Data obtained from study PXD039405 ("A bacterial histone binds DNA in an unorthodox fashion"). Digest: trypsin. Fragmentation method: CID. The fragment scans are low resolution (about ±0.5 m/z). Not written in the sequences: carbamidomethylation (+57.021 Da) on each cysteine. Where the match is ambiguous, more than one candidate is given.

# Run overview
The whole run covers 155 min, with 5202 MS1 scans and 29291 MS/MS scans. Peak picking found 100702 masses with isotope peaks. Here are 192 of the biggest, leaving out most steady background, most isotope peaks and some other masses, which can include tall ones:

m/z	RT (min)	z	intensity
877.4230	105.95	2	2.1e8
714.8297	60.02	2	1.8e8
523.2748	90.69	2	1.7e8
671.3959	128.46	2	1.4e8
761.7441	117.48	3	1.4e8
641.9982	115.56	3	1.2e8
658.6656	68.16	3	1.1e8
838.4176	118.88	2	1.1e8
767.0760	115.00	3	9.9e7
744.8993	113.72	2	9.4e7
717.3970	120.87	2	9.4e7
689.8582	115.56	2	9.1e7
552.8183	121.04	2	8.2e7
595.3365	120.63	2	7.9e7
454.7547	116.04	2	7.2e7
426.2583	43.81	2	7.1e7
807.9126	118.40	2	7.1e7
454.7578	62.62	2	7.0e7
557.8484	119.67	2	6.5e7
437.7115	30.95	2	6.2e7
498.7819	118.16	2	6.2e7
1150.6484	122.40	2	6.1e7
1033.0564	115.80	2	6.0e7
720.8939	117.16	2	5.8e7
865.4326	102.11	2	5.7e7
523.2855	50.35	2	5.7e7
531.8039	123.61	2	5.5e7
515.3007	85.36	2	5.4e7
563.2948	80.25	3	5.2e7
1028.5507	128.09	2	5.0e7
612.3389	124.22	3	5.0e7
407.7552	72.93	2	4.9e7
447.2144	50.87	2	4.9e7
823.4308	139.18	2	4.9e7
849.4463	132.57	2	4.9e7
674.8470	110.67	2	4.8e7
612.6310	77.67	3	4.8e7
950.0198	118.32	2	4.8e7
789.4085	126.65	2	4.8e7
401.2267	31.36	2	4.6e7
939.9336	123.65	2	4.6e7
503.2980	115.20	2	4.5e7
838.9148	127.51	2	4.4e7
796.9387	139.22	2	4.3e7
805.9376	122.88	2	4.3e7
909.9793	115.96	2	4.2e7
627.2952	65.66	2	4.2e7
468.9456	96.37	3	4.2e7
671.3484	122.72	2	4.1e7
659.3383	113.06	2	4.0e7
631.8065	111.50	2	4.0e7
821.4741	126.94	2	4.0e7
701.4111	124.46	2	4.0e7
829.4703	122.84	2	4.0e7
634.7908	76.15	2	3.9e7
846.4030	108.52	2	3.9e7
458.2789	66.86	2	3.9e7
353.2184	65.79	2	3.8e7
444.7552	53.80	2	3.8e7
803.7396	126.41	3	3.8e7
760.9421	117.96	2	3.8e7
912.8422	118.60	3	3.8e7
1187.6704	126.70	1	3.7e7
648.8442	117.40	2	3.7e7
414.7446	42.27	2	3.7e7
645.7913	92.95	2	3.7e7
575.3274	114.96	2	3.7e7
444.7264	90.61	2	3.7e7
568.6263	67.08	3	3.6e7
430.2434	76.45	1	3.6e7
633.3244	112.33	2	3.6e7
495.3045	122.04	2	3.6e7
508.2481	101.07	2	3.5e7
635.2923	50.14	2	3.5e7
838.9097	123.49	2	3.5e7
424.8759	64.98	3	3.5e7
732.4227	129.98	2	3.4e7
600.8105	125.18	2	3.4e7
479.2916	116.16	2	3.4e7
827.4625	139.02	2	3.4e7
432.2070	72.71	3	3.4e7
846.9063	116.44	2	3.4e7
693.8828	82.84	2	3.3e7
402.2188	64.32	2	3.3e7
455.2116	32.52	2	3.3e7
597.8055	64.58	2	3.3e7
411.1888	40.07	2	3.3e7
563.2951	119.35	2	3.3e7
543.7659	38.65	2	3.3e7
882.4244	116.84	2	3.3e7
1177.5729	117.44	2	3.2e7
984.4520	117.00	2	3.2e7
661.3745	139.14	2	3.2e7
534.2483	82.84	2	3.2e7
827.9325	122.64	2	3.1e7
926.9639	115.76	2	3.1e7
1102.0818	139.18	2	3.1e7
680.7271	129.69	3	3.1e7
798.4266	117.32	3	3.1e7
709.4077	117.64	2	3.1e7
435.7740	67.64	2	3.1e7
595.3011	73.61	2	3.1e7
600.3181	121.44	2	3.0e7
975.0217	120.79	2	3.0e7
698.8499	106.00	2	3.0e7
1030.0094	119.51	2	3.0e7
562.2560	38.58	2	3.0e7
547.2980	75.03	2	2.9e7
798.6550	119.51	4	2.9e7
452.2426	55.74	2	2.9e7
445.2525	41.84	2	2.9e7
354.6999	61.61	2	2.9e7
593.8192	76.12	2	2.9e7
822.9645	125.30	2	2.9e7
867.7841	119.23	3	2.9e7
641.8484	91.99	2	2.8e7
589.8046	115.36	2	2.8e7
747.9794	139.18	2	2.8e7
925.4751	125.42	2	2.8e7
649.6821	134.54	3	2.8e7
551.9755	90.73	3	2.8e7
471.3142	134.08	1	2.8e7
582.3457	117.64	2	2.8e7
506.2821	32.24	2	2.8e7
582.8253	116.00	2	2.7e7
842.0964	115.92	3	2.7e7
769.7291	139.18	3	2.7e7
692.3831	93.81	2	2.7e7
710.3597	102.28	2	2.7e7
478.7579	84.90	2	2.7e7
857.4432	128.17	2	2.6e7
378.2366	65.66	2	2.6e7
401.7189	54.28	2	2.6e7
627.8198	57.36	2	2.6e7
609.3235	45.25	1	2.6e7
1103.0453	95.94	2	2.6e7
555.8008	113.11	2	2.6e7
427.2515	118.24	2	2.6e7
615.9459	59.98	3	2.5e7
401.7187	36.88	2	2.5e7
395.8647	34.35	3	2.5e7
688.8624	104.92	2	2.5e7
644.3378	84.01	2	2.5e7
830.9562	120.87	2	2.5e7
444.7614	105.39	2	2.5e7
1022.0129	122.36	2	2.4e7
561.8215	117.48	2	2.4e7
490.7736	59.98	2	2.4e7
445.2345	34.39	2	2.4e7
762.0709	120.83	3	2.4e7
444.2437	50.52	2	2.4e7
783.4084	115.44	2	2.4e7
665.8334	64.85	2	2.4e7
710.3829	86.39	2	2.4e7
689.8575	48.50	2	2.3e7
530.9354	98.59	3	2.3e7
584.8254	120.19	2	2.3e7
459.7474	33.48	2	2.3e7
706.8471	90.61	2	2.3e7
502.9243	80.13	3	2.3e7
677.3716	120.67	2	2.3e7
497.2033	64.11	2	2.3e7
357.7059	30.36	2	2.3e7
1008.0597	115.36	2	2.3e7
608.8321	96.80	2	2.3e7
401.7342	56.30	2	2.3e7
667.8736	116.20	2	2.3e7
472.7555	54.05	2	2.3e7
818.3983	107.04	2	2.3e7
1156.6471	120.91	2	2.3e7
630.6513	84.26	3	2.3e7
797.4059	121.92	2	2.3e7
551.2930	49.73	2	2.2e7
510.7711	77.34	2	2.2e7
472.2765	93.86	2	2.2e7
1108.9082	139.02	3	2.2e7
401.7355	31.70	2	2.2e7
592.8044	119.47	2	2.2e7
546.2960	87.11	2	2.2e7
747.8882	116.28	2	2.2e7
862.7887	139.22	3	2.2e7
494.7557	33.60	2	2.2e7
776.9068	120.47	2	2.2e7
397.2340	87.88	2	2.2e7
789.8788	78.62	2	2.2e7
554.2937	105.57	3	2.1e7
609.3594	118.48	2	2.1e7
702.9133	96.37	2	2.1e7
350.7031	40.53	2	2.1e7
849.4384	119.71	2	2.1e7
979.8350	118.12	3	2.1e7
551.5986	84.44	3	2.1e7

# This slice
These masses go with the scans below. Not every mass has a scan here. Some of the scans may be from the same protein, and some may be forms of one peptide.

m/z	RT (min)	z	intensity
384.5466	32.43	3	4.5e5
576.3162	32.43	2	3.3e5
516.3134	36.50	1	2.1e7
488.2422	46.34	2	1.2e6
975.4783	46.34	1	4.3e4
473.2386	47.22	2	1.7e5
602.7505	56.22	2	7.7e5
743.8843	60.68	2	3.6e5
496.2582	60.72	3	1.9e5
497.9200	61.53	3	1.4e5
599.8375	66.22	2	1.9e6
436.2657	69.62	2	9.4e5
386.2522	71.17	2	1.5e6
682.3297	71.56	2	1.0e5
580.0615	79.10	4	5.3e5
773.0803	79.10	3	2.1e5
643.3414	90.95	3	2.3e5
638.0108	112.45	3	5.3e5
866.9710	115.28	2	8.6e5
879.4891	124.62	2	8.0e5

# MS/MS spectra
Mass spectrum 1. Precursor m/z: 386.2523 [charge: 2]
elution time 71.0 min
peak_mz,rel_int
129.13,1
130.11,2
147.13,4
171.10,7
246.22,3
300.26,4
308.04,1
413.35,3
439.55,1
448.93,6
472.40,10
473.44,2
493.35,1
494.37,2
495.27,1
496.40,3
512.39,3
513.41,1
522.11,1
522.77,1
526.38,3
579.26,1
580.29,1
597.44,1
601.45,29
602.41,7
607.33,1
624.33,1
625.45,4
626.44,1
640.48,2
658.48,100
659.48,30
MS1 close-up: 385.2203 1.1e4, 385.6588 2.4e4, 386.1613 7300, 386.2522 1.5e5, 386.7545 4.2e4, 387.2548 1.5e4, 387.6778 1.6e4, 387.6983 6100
Peak assignments: y1-17 at 130.11; y1 at 147.13; b2 at 171.10; y2 at 246.22; b3 at 300.26; b4 at 413.35; y4 at 472.40; y4+i at 473.44; b5 at 526.38; y5 at 601.45; y5+i at 602.41; b6 at 625.45; b6+i at 626.44; y6 at 658.48; y6+i at 659.48
Match: IGEILVK 0.99
Protein: Type IV pilus biogenesis protein PilB (pilB, Q6MMW4)

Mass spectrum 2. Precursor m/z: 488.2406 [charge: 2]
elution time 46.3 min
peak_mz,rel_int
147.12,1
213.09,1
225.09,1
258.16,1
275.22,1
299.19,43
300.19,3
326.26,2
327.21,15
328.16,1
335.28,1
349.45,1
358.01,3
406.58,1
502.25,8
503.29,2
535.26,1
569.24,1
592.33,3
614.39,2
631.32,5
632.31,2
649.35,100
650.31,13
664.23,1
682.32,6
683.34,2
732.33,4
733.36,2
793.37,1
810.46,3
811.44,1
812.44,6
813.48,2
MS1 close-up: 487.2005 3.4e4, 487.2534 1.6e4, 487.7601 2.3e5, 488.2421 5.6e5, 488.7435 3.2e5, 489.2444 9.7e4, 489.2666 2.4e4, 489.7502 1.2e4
Peak assignments: y1 at 147.12; a2 at 299.19; b2 at 327.21; y6 at 592.33; y7-18 at 631.32; y7 at 649.35; y7+i at 650.31; y8 at 812.44; y8+i at 813.48
Match: YYGGSISTK 0.95
Protein: Type IV pilus biogenesis protein PilB (pilB, Q6MMW4)

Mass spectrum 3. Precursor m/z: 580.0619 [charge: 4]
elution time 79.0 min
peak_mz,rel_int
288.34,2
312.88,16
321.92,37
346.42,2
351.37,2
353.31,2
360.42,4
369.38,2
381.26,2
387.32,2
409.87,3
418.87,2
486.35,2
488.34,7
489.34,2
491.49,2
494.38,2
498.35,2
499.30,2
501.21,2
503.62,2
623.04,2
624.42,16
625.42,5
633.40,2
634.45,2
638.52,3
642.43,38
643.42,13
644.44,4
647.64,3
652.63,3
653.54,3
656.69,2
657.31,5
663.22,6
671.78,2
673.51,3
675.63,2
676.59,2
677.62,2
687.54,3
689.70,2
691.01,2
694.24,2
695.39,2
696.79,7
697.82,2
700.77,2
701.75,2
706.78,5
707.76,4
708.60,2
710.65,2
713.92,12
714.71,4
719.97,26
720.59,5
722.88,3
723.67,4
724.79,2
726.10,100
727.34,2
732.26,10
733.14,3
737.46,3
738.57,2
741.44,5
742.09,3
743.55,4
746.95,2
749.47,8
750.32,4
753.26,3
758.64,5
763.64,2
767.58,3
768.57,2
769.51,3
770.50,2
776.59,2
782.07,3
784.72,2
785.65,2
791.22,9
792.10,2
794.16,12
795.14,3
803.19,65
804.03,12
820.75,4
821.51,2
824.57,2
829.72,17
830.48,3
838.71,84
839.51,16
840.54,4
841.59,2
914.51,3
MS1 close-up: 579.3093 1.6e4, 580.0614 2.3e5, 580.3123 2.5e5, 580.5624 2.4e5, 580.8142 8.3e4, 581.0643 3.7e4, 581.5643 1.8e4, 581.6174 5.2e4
Peak assignments: y6^2 at 321.92; y4 at 488.34; y4+i at 489.34; y6-18 at 624.42; y6 at 642.43; y6+i at 643.42; y21-18^3 at 719.97; y21^3 at 726.10; b8 at 737.46; b8+i at 738.57; y15^2 at 791.22; b16-18^2 at 794.16; b16^2 at 803.19; b17-18^2 at 829.72; b17^2 at 838.71
Match: AASTGHLVVSTLHTNDAPGTVIR 0.99
Protein: Type IV pilus biogenesis protein PilB (pilB, Q6MMW4)

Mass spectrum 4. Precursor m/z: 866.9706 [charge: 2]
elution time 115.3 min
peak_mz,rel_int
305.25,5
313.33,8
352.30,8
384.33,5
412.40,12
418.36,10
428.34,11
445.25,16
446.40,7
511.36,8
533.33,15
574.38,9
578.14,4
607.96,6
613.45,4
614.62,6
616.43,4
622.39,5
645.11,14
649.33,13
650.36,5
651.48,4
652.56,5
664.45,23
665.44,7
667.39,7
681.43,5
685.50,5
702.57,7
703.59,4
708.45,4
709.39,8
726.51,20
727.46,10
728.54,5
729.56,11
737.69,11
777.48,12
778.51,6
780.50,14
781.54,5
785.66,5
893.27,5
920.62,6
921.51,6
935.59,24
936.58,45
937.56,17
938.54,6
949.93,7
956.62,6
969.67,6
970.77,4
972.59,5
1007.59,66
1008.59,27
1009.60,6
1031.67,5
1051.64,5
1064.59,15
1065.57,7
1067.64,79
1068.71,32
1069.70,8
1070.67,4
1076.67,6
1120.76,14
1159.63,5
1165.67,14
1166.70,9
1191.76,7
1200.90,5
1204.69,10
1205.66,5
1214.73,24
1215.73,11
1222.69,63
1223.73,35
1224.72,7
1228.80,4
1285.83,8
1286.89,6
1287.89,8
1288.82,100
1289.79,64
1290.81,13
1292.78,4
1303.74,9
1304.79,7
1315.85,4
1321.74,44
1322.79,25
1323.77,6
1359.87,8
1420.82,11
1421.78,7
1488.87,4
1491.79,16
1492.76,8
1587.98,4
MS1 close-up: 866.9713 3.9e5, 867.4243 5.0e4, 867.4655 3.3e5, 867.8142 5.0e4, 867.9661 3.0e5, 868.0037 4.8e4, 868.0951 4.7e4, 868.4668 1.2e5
Peak assignments: b3 at 313.33; a4 at 384.33; b4 at 412.40; y4-18 at 428.34; b5 at 511.36; y5 at 533.33; y11-18^2 at 574.38; y6 at 664.45; y6+i at 665.44; y15-18^2 at 737.69; y7 at 777.48; y7+i at 778.51; b8-18 at 780.50; y9 at 935.59; b10 at 956.62; b11-18 at 1051.64; y10 at 1064.59; y10+i at 1065.57; b11 at 1069.70; b11+i at 1070.67; y11 at 1165.67; y11+i at 1166.70; y12-18 at 1204.69; y12 at 1222.69; y12+i at 1223.73; y13-18 at 1303.74; y13 at 1321.74; y13+i at 1322.79; y14 at 1420.82; y14+i at 1421.78; y15 at 1491.79; y15+i at 1492.76
Match: IQAVVGTESAIMSGIEK 0.90
Protein: Type IV pilus biogenesis protein PilB (pilB, Q6MMW4)

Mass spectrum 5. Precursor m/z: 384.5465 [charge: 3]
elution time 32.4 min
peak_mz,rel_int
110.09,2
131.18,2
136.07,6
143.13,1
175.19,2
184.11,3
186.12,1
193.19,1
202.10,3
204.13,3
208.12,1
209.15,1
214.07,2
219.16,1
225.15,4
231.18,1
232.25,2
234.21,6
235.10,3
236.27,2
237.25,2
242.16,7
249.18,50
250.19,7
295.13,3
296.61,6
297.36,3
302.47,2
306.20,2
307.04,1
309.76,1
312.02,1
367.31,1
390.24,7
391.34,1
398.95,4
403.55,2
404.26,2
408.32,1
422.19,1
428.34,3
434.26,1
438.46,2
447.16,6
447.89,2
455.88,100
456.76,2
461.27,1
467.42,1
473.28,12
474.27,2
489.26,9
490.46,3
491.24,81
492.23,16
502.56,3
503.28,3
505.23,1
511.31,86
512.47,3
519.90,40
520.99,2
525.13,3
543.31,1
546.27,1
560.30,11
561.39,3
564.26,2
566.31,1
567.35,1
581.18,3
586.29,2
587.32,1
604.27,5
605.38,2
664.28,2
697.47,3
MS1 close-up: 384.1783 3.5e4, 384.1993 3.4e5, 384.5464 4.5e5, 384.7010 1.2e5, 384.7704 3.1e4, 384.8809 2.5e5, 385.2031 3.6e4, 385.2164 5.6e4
Peak assignments: a2 at 214.07; b2-17 at 225.15; b2 at 242.16; y3 at 390.24; y3+i at 391.34; y7^2 at 398.95; y8^2 at 455.88; y4 at 489.26; y4+i at 490.46; y9^2 at 519.90; y5 at 560.30; y5+i at 561.39; y6 at 697.47
Match: LQNVHAVTNR 0.99
Protein: DNA-directed RNA polymerase subunit beta' (rpoC, Q6MJ10)

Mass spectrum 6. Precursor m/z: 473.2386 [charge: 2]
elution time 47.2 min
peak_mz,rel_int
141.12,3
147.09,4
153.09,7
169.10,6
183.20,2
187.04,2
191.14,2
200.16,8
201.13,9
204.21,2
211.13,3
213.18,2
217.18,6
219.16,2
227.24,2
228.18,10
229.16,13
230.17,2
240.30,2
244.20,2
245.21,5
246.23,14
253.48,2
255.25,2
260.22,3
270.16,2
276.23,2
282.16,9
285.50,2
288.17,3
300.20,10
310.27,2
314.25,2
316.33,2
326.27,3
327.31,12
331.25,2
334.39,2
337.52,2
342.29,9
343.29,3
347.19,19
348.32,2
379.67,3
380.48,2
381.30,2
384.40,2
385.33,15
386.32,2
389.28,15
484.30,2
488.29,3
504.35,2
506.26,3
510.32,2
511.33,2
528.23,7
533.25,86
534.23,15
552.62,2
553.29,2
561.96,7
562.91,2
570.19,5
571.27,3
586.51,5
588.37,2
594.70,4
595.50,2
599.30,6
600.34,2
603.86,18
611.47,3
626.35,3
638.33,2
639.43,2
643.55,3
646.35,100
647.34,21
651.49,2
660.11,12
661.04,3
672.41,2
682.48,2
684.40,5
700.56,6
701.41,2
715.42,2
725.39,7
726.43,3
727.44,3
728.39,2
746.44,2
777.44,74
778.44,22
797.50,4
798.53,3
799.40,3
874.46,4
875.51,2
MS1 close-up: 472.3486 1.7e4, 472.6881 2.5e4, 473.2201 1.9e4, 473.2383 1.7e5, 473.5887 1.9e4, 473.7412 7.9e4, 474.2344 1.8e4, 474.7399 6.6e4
Peak assignments: a2 at 141.12; y1 at 147.09; b2 at 169.10; b3-18 at 282.16; b3 at 300.20; y3 at 347.19; y7^2 at 389.28; y5 at 533.25; y5+i at 534.23; b6 at 599.30; b6+i at 600.34; y6 at 646.35; y6+i at 647.34; y7 at 777.44; y7+i at 778.44; b8 at 799.40; y8 at 874.46; y8+i at 875.51
Match: APMIADAEK 0.99
Protein: DNA-directed RNA polymerase subunit beta' (rpoC, Q6MJ10)

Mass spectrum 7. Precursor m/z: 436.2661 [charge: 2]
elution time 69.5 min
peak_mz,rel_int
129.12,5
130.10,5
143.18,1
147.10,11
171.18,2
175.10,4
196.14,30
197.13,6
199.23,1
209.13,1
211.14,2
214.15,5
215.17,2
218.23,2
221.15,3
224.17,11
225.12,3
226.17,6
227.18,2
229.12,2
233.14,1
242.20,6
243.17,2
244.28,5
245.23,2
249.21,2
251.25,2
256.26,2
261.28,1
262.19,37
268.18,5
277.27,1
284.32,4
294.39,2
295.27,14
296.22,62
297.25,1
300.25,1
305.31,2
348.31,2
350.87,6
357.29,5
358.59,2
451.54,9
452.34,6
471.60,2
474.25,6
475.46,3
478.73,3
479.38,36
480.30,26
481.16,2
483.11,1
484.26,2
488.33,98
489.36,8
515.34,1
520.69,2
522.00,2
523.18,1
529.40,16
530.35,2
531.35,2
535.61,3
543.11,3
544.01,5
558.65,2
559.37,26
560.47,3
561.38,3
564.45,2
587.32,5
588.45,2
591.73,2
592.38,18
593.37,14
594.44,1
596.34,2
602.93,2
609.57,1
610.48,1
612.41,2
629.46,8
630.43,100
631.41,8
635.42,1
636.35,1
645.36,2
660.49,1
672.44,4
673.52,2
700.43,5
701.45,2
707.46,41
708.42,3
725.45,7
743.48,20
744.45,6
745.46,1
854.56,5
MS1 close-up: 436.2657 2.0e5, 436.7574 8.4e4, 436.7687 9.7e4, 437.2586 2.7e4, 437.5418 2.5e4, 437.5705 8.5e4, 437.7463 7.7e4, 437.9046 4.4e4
Peak assignments: y1-18 at 129.12; y1-17 at 130.10; y1 at 147.10; a2 at 214.15; b2-18 at 224.17; b2 at 242.20; y2 at 262.19; b3-18 at 295.27; b3-17 at 296.22; y3-18 at 357.29; b5-18 at 479.38; y4 at 488.33; y4+i at 489.36; y5 at 559.37; y5+i at 560.47; b6-18 at 592.38; y6 at 630.43; y6+i at 631.41; b7-18 at 707.46; y7 at 743.48; y7+i at 744.45
Match: QIAALIDK 0.99
Protein: DNA-directed RNA polymerase subunit beta' (rpoC, Q6MJ10)

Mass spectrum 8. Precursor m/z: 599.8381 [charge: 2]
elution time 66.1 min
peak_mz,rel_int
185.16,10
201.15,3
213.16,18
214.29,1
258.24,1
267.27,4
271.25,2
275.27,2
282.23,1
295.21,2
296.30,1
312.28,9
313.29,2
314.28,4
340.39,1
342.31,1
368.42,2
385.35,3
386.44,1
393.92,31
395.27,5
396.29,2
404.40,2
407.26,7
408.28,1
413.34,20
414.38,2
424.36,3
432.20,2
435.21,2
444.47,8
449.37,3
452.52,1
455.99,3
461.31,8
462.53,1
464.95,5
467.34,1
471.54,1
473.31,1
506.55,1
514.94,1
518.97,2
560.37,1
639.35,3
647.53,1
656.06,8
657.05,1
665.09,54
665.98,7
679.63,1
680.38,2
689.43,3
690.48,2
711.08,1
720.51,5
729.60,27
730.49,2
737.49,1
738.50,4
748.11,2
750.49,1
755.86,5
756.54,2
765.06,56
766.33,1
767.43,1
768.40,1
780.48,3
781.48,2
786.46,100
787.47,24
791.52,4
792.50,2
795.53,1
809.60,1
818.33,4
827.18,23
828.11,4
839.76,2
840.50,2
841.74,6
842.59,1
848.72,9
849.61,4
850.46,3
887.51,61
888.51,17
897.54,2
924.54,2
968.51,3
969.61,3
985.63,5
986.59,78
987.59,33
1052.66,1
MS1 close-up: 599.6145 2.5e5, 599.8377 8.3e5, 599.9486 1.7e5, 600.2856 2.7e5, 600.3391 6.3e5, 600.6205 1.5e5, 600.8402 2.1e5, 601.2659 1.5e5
Peak assignments: a2 at 185.16; b2 at 213.16; b3 at 312.28; a4 at 385.35; y7^2 at 393.92; b4-18 at 395.27; b4 at 413.34; b4+i at 414.38; y8^2 at 444.47; y4 at 461.31; b6 at 639.35; y6 at 689.43; b7-18 at 720.51; b7 at 738.50; y7 at 786.46; y7+i at 787.47; y8 at 887.51; y8+i at 888.51; b9 at 924.54; y9-18 at 968.51; y9 at 986.59; y9+i at 987.59
Match: VIVTPEVGEQK 0.99
Protein: DNA-directed RNA polymerase subunit beta' (rpoC, Q6MJ10)

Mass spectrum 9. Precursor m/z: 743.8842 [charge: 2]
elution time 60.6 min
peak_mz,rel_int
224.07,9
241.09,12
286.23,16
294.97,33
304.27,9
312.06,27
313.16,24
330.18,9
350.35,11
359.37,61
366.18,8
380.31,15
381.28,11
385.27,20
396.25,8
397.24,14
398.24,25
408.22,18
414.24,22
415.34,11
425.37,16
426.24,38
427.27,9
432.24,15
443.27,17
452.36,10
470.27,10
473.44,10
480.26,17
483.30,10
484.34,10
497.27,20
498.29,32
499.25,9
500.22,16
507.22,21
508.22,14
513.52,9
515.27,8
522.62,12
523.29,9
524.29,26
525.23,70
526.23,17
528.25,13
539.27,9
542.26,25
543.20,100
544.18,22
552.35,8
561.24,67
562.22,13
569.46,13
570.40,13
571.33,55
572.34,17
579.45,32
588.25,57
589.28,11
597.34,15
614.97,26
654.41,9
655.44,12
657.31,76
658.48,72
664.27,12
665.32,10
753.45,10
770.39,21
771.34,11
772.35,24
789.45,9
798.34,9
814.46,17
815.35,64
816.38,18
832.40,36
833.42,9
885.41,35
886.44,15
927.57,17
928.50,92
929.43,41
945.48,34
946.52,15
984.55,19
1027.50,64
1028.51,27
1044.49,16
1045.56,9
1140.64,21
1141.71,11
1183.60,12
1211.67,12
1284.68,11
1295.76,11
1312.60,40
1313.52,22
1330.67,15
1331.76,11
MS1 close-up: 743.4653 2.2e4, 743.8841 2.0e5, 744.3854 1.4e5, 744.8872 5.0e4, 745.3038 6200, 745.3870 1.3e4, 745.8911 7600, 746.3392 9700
Peak assignments: b3-18 at 241.09; y2 at 304.27; b4-18 at 312.06; b4 at 330.18; b5-17 at 426.24; b5-17+i at 427.27; b5 at 443.27; y8^2 at 473.44; y4-17 at 500.22; b6-18 at 524.29; b6-17 at 525.23; b6-17+i at 526.23; b6 at 542.26; y10^2 at 579.45; y5 at 588.25; y5+i at 589.28; y11^2 at 614.97; b7 at 655.44; b8 at 770.39; b8+i at 771.34; y7-17 at 815.35; y7-17+i at 816.38; y7 at 832.40; y7+i at 833.42; y8 at 945.48; y8+i at 946.52; b11 at 1027.50; b11+i at 1028.51; y9 at 1044.49; y9+i at 1045.56; b12 at 1183.60; y11-17 at 1211.67; b13 at 1312.60; b13+i at 1313.52
Match: NGSALVIDEAGRER 0.99
Protein: DNA-directed RNA polymerase subunit beta' (rpoC, Q6MJ10)

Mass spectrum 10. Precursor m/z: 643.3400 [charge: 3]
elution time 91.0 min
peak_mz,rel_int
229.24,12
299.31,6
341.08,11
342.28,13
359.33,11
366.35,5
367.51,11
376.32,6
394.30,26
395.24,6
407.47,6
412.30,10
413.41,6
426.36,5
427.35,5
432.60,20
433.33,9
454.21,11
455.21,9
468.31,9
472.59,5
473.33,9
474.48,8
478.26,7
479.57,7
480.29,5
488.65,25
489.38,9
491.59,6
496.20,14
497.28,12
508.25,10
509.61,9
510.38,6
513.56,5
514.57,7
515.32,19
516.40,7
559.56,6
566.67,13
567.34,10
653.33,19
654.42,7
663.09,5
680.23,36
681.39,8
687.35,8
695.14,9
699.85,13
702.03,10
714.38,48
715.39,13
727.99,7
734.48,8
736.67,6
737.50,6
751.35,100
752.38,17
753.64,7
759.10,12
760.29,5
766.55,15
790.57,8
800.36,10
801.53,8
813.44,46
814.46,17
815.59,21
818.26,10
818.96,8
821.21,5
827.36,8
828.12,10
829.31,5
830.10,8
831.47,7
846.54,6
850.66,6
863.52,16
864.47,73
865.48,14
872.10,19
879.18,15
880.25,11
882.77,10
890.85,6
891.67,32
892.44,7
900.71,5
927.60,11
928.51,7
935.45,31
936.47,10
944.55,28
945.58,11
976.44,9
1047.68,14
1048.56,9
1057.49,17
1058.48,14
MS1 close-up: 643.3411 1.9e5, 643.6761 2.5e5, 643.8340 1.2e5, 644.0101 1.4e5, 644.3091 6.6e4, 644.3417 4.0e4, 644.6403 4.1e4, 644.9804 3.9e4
Peak assignments: b3 at 299.31; b4-18 at 394.30; b4 at 412.30; y8^2 at 468.31; y5 at 680.23; y5+i at 681.39; y12^2 at 695.14; y6 at 751.35; y13^2 at 759.10; y14^2 at 815.59; y7 at 864.47; y7+i at 865.48; y15^2 at 872.10; b16^2 at 891.67; y16^2 at 900.71; y8 at 935.45; y8+i at 936.47
Match: QGLLKPDQLALAM(+15.99)EEQK 0.99
Protein: Type IV pilus biogenesis protein PilB (pilB, Q6MMW4)

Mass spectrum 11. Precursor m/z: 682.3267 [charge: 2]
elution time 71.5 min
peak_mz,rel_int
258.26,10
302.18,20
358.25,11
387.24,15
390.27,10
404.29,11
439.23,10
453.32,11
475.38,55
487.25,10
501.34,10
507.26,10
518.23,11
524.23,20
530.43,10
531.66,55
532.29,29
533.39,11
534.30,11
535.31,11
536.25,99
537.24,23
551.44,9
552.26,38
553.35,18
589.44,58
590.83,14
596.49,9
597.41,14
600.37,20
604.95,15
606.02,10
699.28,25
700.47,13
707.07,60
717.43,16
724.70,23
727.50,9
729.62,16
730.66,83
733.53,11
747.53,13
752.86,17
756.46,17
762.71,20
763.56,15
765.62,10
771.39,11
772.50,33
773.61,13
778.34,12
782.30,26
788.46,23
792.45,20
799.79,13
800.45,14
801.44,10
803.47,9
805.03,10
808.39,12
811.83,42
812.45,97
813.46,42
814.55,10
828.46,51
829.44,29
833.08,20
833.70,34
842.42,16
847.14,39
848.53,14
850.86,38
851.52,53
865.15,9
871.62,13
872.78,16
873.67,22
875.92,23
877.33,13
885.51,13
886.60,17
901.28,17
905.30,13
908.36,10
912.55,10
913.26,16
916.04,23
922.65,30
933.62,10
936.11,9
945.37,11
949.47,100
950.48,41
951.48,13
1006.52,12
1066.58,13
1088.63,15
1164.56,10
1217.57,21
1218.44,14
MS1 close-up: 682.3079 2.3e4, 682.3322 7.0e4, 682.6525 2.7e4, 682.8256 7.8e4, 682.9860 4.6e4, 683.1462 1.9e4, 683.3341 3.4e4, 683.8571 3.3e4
Peak assignments: b3 at 302.18; a4 at 387.24; y3 at 439.23; y7^2 at 475.38; y4-18 at 518.23; y8^2 at 531.66; y4 at 536.25; y4+i at 537.24; b5 at 552.26; b5+i at 553.35; y9^2 at 589.44; b6 at 699.28; b6+i at 700.47; y6 at 812.45; y6+i at 813.46; b7 at 828.46; b7+i at 829.44; y7 at 949.47; y7+i at 950.48; b10 at 1217.57; b10+i at 1218.44
Match: VSDIHFEPYEK 0.99
Protein: Type IV pilus biogenesis protein PilB (pilB, Q6MMW4)

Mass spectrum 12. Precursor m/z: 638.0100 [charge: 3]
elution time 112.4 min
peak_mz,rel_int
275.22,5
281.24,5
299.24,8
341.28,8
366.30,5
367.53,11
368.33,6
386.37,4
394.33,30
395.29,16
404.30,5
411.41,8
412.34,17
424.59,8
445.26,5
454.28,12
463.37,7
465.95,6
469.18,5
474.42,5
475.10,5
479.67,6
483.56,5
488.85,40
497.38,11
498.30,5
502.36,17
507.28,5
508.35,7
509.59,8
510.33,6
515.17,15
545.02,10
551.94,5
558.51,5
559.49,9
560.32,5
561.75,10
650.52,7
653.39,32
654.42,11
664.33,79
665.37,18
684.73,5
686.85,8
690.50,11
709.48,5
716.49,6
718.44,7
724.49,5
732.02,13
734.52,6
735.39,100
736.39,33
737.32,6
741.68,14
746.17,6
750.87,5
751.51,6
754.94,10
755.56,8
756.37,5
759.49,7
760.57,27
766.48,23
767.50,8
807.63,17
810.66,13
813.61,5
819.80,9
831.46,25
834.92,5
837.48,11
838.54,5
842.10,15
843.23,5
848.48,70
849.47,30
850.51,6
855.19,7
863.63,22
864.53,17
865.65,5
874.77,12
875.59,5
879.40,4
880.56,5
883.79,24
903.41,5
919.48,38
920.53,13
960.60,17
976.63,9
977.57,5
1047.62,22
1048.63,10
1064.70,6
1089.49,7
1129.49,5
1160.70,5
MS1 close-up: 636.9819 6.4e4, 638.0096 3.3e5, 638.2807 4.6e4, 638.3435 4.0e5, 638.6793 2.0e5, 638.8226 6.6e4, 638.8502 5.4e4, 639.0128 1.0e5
Compared with scan 10, this peptide measures about 15.99 Da lighter. The peaks in common include scan 10's b3 and b4. Shifted by that mass, divided by the ion's charge: scan 10's y5 to 664.33, y6 to 735.39, y7 to 848.48, y8 to 919.48, y12^2 to 686.85.
Peak assignments: y2 at 275.22; b3-18 at 281.24; b3 at 299.24; b4-18 at 394.33; y3 at 404.30; b4 at 412.34; b9^2 at 497.38; y5 at 664.33; y5+i at 665.37; y12^2 at 686.85; b13^2 at 690.50; y6 at 735.39; y6+i at 736.39; b14^2 at 754.94; y14^2 at 807.63; b15-18^2 at 810.66; b15^2 at 819.80; y7-17 at 831.46; y7 at 848.48; y7+i at 849.47; b8 at 880.56; b16^2 or y16-18^2 at 883.79; y8 at 919.48; y8+i at 920.53; b9-17 at 976.63; b9-17+i at 977.57; b10 at 1064.70
Match: QGLLKPDQLALAMEEQK 0.99
Protein: Type IV pilus biogenesis protein PilB (pilB, Q6MMW4)

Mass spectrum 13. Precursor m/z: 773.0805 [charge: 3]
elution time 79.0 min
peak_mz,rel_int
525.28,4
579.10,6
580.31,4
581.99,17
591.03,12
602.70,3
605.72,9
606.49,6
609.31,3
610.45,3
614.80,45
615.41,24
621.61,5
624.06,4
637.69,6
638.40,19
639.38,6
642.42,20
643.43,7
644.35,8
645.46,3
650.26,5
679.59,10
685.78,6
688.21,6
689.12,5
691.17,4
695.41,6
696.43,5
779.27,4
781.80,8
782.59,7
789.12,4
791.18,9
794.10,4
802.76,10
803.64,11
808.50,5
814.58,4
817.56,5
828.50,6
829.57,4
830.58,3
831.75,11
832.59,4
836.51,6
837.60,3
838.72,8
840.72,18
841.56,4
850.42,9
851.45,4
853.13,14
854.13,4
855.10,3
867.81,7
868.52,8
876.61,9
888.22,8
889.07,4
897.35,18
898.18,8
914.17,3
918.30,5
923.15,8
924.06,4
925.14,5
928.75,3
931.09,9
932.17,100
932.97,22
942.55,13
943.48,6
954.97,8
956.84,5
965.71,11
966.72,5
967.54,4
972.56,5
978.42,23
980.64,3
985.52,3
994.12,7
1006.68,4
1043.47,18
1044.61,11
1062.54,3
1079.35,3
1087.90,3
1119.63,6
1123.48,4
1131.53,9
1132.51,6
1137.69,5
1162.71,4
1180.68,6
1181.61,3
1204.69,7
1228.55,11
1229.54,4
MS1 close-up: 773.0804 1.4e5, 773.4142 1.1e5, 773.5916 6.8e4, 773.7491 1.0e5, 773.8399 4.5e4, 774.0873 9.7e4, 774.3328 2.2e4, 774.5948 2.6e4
The same neutral mass as scan 3, at another charge and at about the same time. Shared peaks include that scan's b17^2, y6 and y15^2.
Peak assignments: b6 at 525.28; y11-18^2 at 581.99; y11^2 at 591.03; y6 at 642.42; y6+i at 643.43; y18^3 or b20^3 at 644.35; b14-18^2 at 679.59; y15^2 at 791.18; y8 at 828.50; b9 at 836.51; b9+i at 837.60; b17^2 at 838.72; y16^2 at 840.72; y17-18^2 at 888.22; y17^2 at 897.35; y9 at 942.55; y9+i at 943.48; y18^2 at 965.71; y10 at 1043.47; b12 at 1137.69; y11 at 1180.68; y11+i at 1181.61
Match: AASTGHLVVSTLHTNDAPGTVIR 0.99
Protein: Type IV pilus biogenesis protein PilB (pilB, Q6MMW4)

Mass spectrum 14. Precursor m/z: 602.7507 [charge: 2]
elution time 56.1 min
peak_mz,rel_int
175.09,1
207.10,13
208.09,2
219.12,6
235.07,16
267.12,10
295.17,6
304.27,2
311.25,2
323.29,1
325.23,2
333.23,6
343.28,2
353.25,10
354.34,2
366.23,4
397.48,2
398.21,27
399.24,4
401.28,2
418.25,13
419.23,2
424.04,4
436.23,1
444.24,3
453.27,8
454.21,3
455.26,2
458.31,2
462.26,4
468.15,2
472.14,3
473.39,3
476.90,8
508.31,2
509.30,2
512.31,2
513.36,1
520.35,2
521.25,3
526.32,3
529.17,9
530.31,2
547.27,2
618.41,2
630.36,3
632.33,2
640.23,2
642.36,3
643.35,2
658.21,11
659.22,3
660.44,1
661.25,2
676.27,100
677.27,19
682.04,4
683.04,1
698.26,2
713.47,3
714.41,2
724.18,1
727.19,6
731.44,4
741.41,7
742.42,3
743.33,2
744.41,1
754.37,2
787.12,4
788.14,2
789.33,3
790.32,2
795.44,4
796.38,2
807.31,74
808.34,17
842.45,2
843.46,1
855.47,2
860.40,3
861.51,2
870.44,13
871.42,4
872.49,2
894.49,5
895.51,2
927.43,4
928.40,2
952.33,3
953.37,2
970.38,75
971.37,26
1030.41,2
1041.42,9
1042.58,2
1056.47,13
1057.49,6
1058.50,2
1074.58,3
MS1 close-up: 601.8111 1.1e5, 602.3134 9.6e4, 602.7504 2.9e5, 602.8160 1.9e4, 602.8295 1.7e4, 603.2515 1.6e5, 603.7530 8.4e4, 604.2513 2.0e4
Peak assignments: a2 at 207.10; b2 at 235.07; y2 at 304.27; b3 at 398.21; b3+i at 399.24; y3 at 418.25; y3+i at 419.23; y8^2 at 521.25; b4 at 529.17; b4+i at 530.31; b5-18 at 640.23; b5 at 658.21; y5 at 676.27; y5+i at 677.27; y6-18 at 789.33; y6 at 807.31; y6+i at 808.34; y7-18 at 952.33; y7 at 970.38; y7+i at 971.37; b8 at 1030.41; y8 at 1041.42; y8+i at 1042.58
Match: YAYMEENER 0.99
Protein: DNA-directed RNA polymerase subunit beta' (rpoC, Q6MJ10)

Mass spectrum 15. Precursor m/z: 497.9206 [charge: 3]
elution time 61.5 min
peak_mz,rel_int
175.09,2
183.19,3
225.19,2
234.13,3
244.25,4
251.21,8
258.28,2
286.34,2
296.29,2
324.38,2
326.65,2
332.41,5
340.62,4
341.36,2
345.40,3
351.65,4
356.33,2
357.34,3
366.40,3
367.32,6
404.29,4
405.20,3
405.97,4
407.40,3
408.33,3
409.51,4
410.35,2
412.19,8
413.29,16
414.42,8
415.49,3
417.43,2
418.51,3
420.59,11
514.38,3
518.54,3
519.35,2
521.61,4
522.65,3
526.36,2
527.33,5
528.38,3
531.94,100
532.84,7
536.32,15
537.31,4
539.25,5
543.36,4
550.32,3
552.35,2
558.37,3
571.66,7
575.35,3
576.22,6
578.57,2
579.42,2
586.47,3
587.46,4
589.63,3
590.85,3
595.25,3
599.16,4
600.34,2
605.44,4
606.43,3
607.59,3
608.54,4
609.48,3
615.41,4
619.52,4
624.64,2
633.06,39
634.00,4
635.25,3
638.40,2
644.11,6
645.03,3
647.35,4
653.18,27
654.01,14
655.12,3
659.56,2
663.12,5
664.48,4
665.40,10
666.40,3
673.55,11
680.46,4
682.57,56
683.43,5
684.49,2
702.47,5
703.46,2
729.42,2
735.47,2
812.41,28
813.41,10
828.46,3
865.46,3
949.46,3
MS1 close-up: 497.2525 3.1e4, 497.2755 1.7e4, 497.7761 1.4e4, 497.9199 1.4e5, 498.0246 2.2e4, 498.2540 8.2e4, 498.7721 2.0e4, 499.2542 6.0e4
Relative to scan 11, this peptide measures about 128.10 Da heavier. Recurring here: that scan's y4, y6, y7 and y8^2. Moved by the same mass: scan 11's b5 to 680.46 (b6 here).
Peak assignments: b4-17 at 413.29; y8^2 at 531.94; y4 at 536.32; y4+i at 537.31; b5 at 543.36; y10^2 at 633.06; y5 at 665.40; y5+i at 666.40; b11^2 or y11-18^2 at 673.55; b6 at 680.46; y11^2 at 682.57; y6 at 812.41; y6+i at 813.41; y7 at 949.46
Match: KVSDIHFEPYEK 0.99
Protein: Type IV pilus biogenesis protein PilB (pilB, Q6MMW4)

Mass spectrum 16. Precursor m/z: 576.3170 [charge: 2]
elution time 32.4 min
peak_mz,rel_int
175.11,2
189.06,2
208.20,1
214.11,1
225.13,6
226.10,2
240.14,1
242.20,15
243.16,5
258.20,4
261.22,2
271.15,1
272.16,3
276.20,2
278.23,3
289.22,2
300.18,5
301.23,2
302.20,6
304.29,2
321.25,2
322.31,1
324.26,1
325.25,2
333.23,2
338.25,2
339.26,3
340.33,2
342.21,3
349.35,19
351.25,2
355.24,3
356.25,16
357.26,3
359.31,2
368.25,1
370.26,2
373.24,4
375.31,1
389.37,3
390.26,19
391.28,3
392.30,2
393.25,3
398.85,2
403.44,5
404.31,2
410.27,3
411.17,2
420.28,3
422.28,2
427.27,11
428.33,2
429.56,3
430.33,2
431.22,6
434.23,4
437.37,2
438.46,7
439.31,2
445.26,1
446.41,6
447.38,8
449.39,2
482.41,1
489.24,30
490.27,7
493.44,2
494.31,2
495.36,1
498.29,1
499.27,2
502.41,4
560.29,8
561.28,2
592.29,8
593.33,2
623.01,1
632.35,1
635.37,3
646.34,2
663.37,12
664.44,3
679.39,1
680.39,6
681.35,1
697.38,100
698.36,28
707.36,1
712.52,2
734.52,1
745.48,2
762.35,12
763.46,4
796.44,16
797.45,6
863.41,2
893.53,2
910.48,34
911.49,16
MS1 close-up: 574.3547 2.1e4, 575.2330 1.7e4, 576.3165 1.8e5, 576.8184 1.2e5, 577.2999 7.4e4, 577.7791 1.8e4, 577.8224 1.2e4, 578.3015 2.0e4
Same neutral mass as scan 5, in a different charge state and at about the same time. Shared peaks include that scan's b2, y3, y4, y5 and y6.
Peak assignments: y1 at 175.11; b2-17 at 225.13; b2 at 242.20; y2 at 289.22; b3-17 at 339.26; y6^2 at 349.35; b3 at 356.25; b3+i at 357.26; y3 at 390.26; y3+i at 391.28; a4 at 427.27; y4 at 489.24; y4+i at 490.27; y5 at 560.29; y5+i at 561.28; b5 at 592.29; b5+i at 593.33; a6 at 635.37; b6 at 663.37; b6+i at 664.44; y6-17 at 680.39; y6-17+i at 681.35; y6 at 697.38; y6+i at 698.36; b7-17 at 745.48; b7 at 762.35; b7+i at 763.46; y7 at 796.44; y7+i at 797.45; y8-17 at 893.53; y8 at 910.48; y8+i at 911.49
Match: LQNVHAVTNR 0.99
Protein: DNA-directed RNA polymerase subunit beta' (rpoC, Q6MJ10)

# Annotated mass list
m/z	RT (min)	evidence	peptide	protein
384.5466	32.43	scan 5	LQNVHAVTNR	rpoC
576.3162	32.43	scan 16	LQNVHAVTNR	rpoC
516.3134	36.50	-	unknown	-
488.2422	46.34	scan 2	YYGGSISTK	pilB
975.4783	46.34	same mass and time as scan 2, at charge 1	YYGGSISTK	pilB
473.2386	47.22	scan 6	APMIADAEK	rpoC
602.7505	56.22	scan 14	YAYMEENER	rpoC
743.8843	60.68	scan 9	NGSALVIDEAGRER	rpoC
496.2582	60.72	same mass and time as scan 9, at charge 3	NGSALVIDEAGRER	rpoC
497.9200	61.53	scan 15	KVSDIHFEPYEK	pilB
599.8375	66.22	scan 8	VIVTPEVGEQK	rpoC
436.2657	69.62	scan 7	QIAALIDK	rpoC
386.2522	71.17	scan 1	IGEILVK	pilB
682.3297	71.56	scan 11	VSDIHFEPYEK	pilB
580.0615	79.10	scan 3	AASTGHLVVSTLHTNDAPGTVIR	pilB
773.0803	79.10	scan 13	AASTGHLVVSTLHTNDAPGTVIR	pilB
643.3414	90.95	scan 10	QGLLKPDQLALAM(+15.99)EEQK	pilB
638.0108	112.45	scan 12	QGLLKPDQLALAMEEQK	pilB
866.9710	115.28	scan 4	IQAVVGTESAIMSGIEK	pilB
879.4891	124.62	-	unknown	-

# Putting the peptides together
- Scans 1, 2, 3, 4, 10, 11, 12, 13 and 15: 7 peptides of Type IV pilus biogenesis protein PilB (pilB, Q6MMW4). These scans cover residues 6-29, 122-147, 197-208 and 406-428 of its 566 residues.
- Scans 5, 6, 7, 8, 9, 14 and 16: 6 peptides of DNA-directed RNA polymerase subunit beta' (rpoC, Q6MJ10). These scans cover residues 587-594, 638-646, 946-955, 965-978, 1156-1166 and 1263-1271 of its 1375 residues.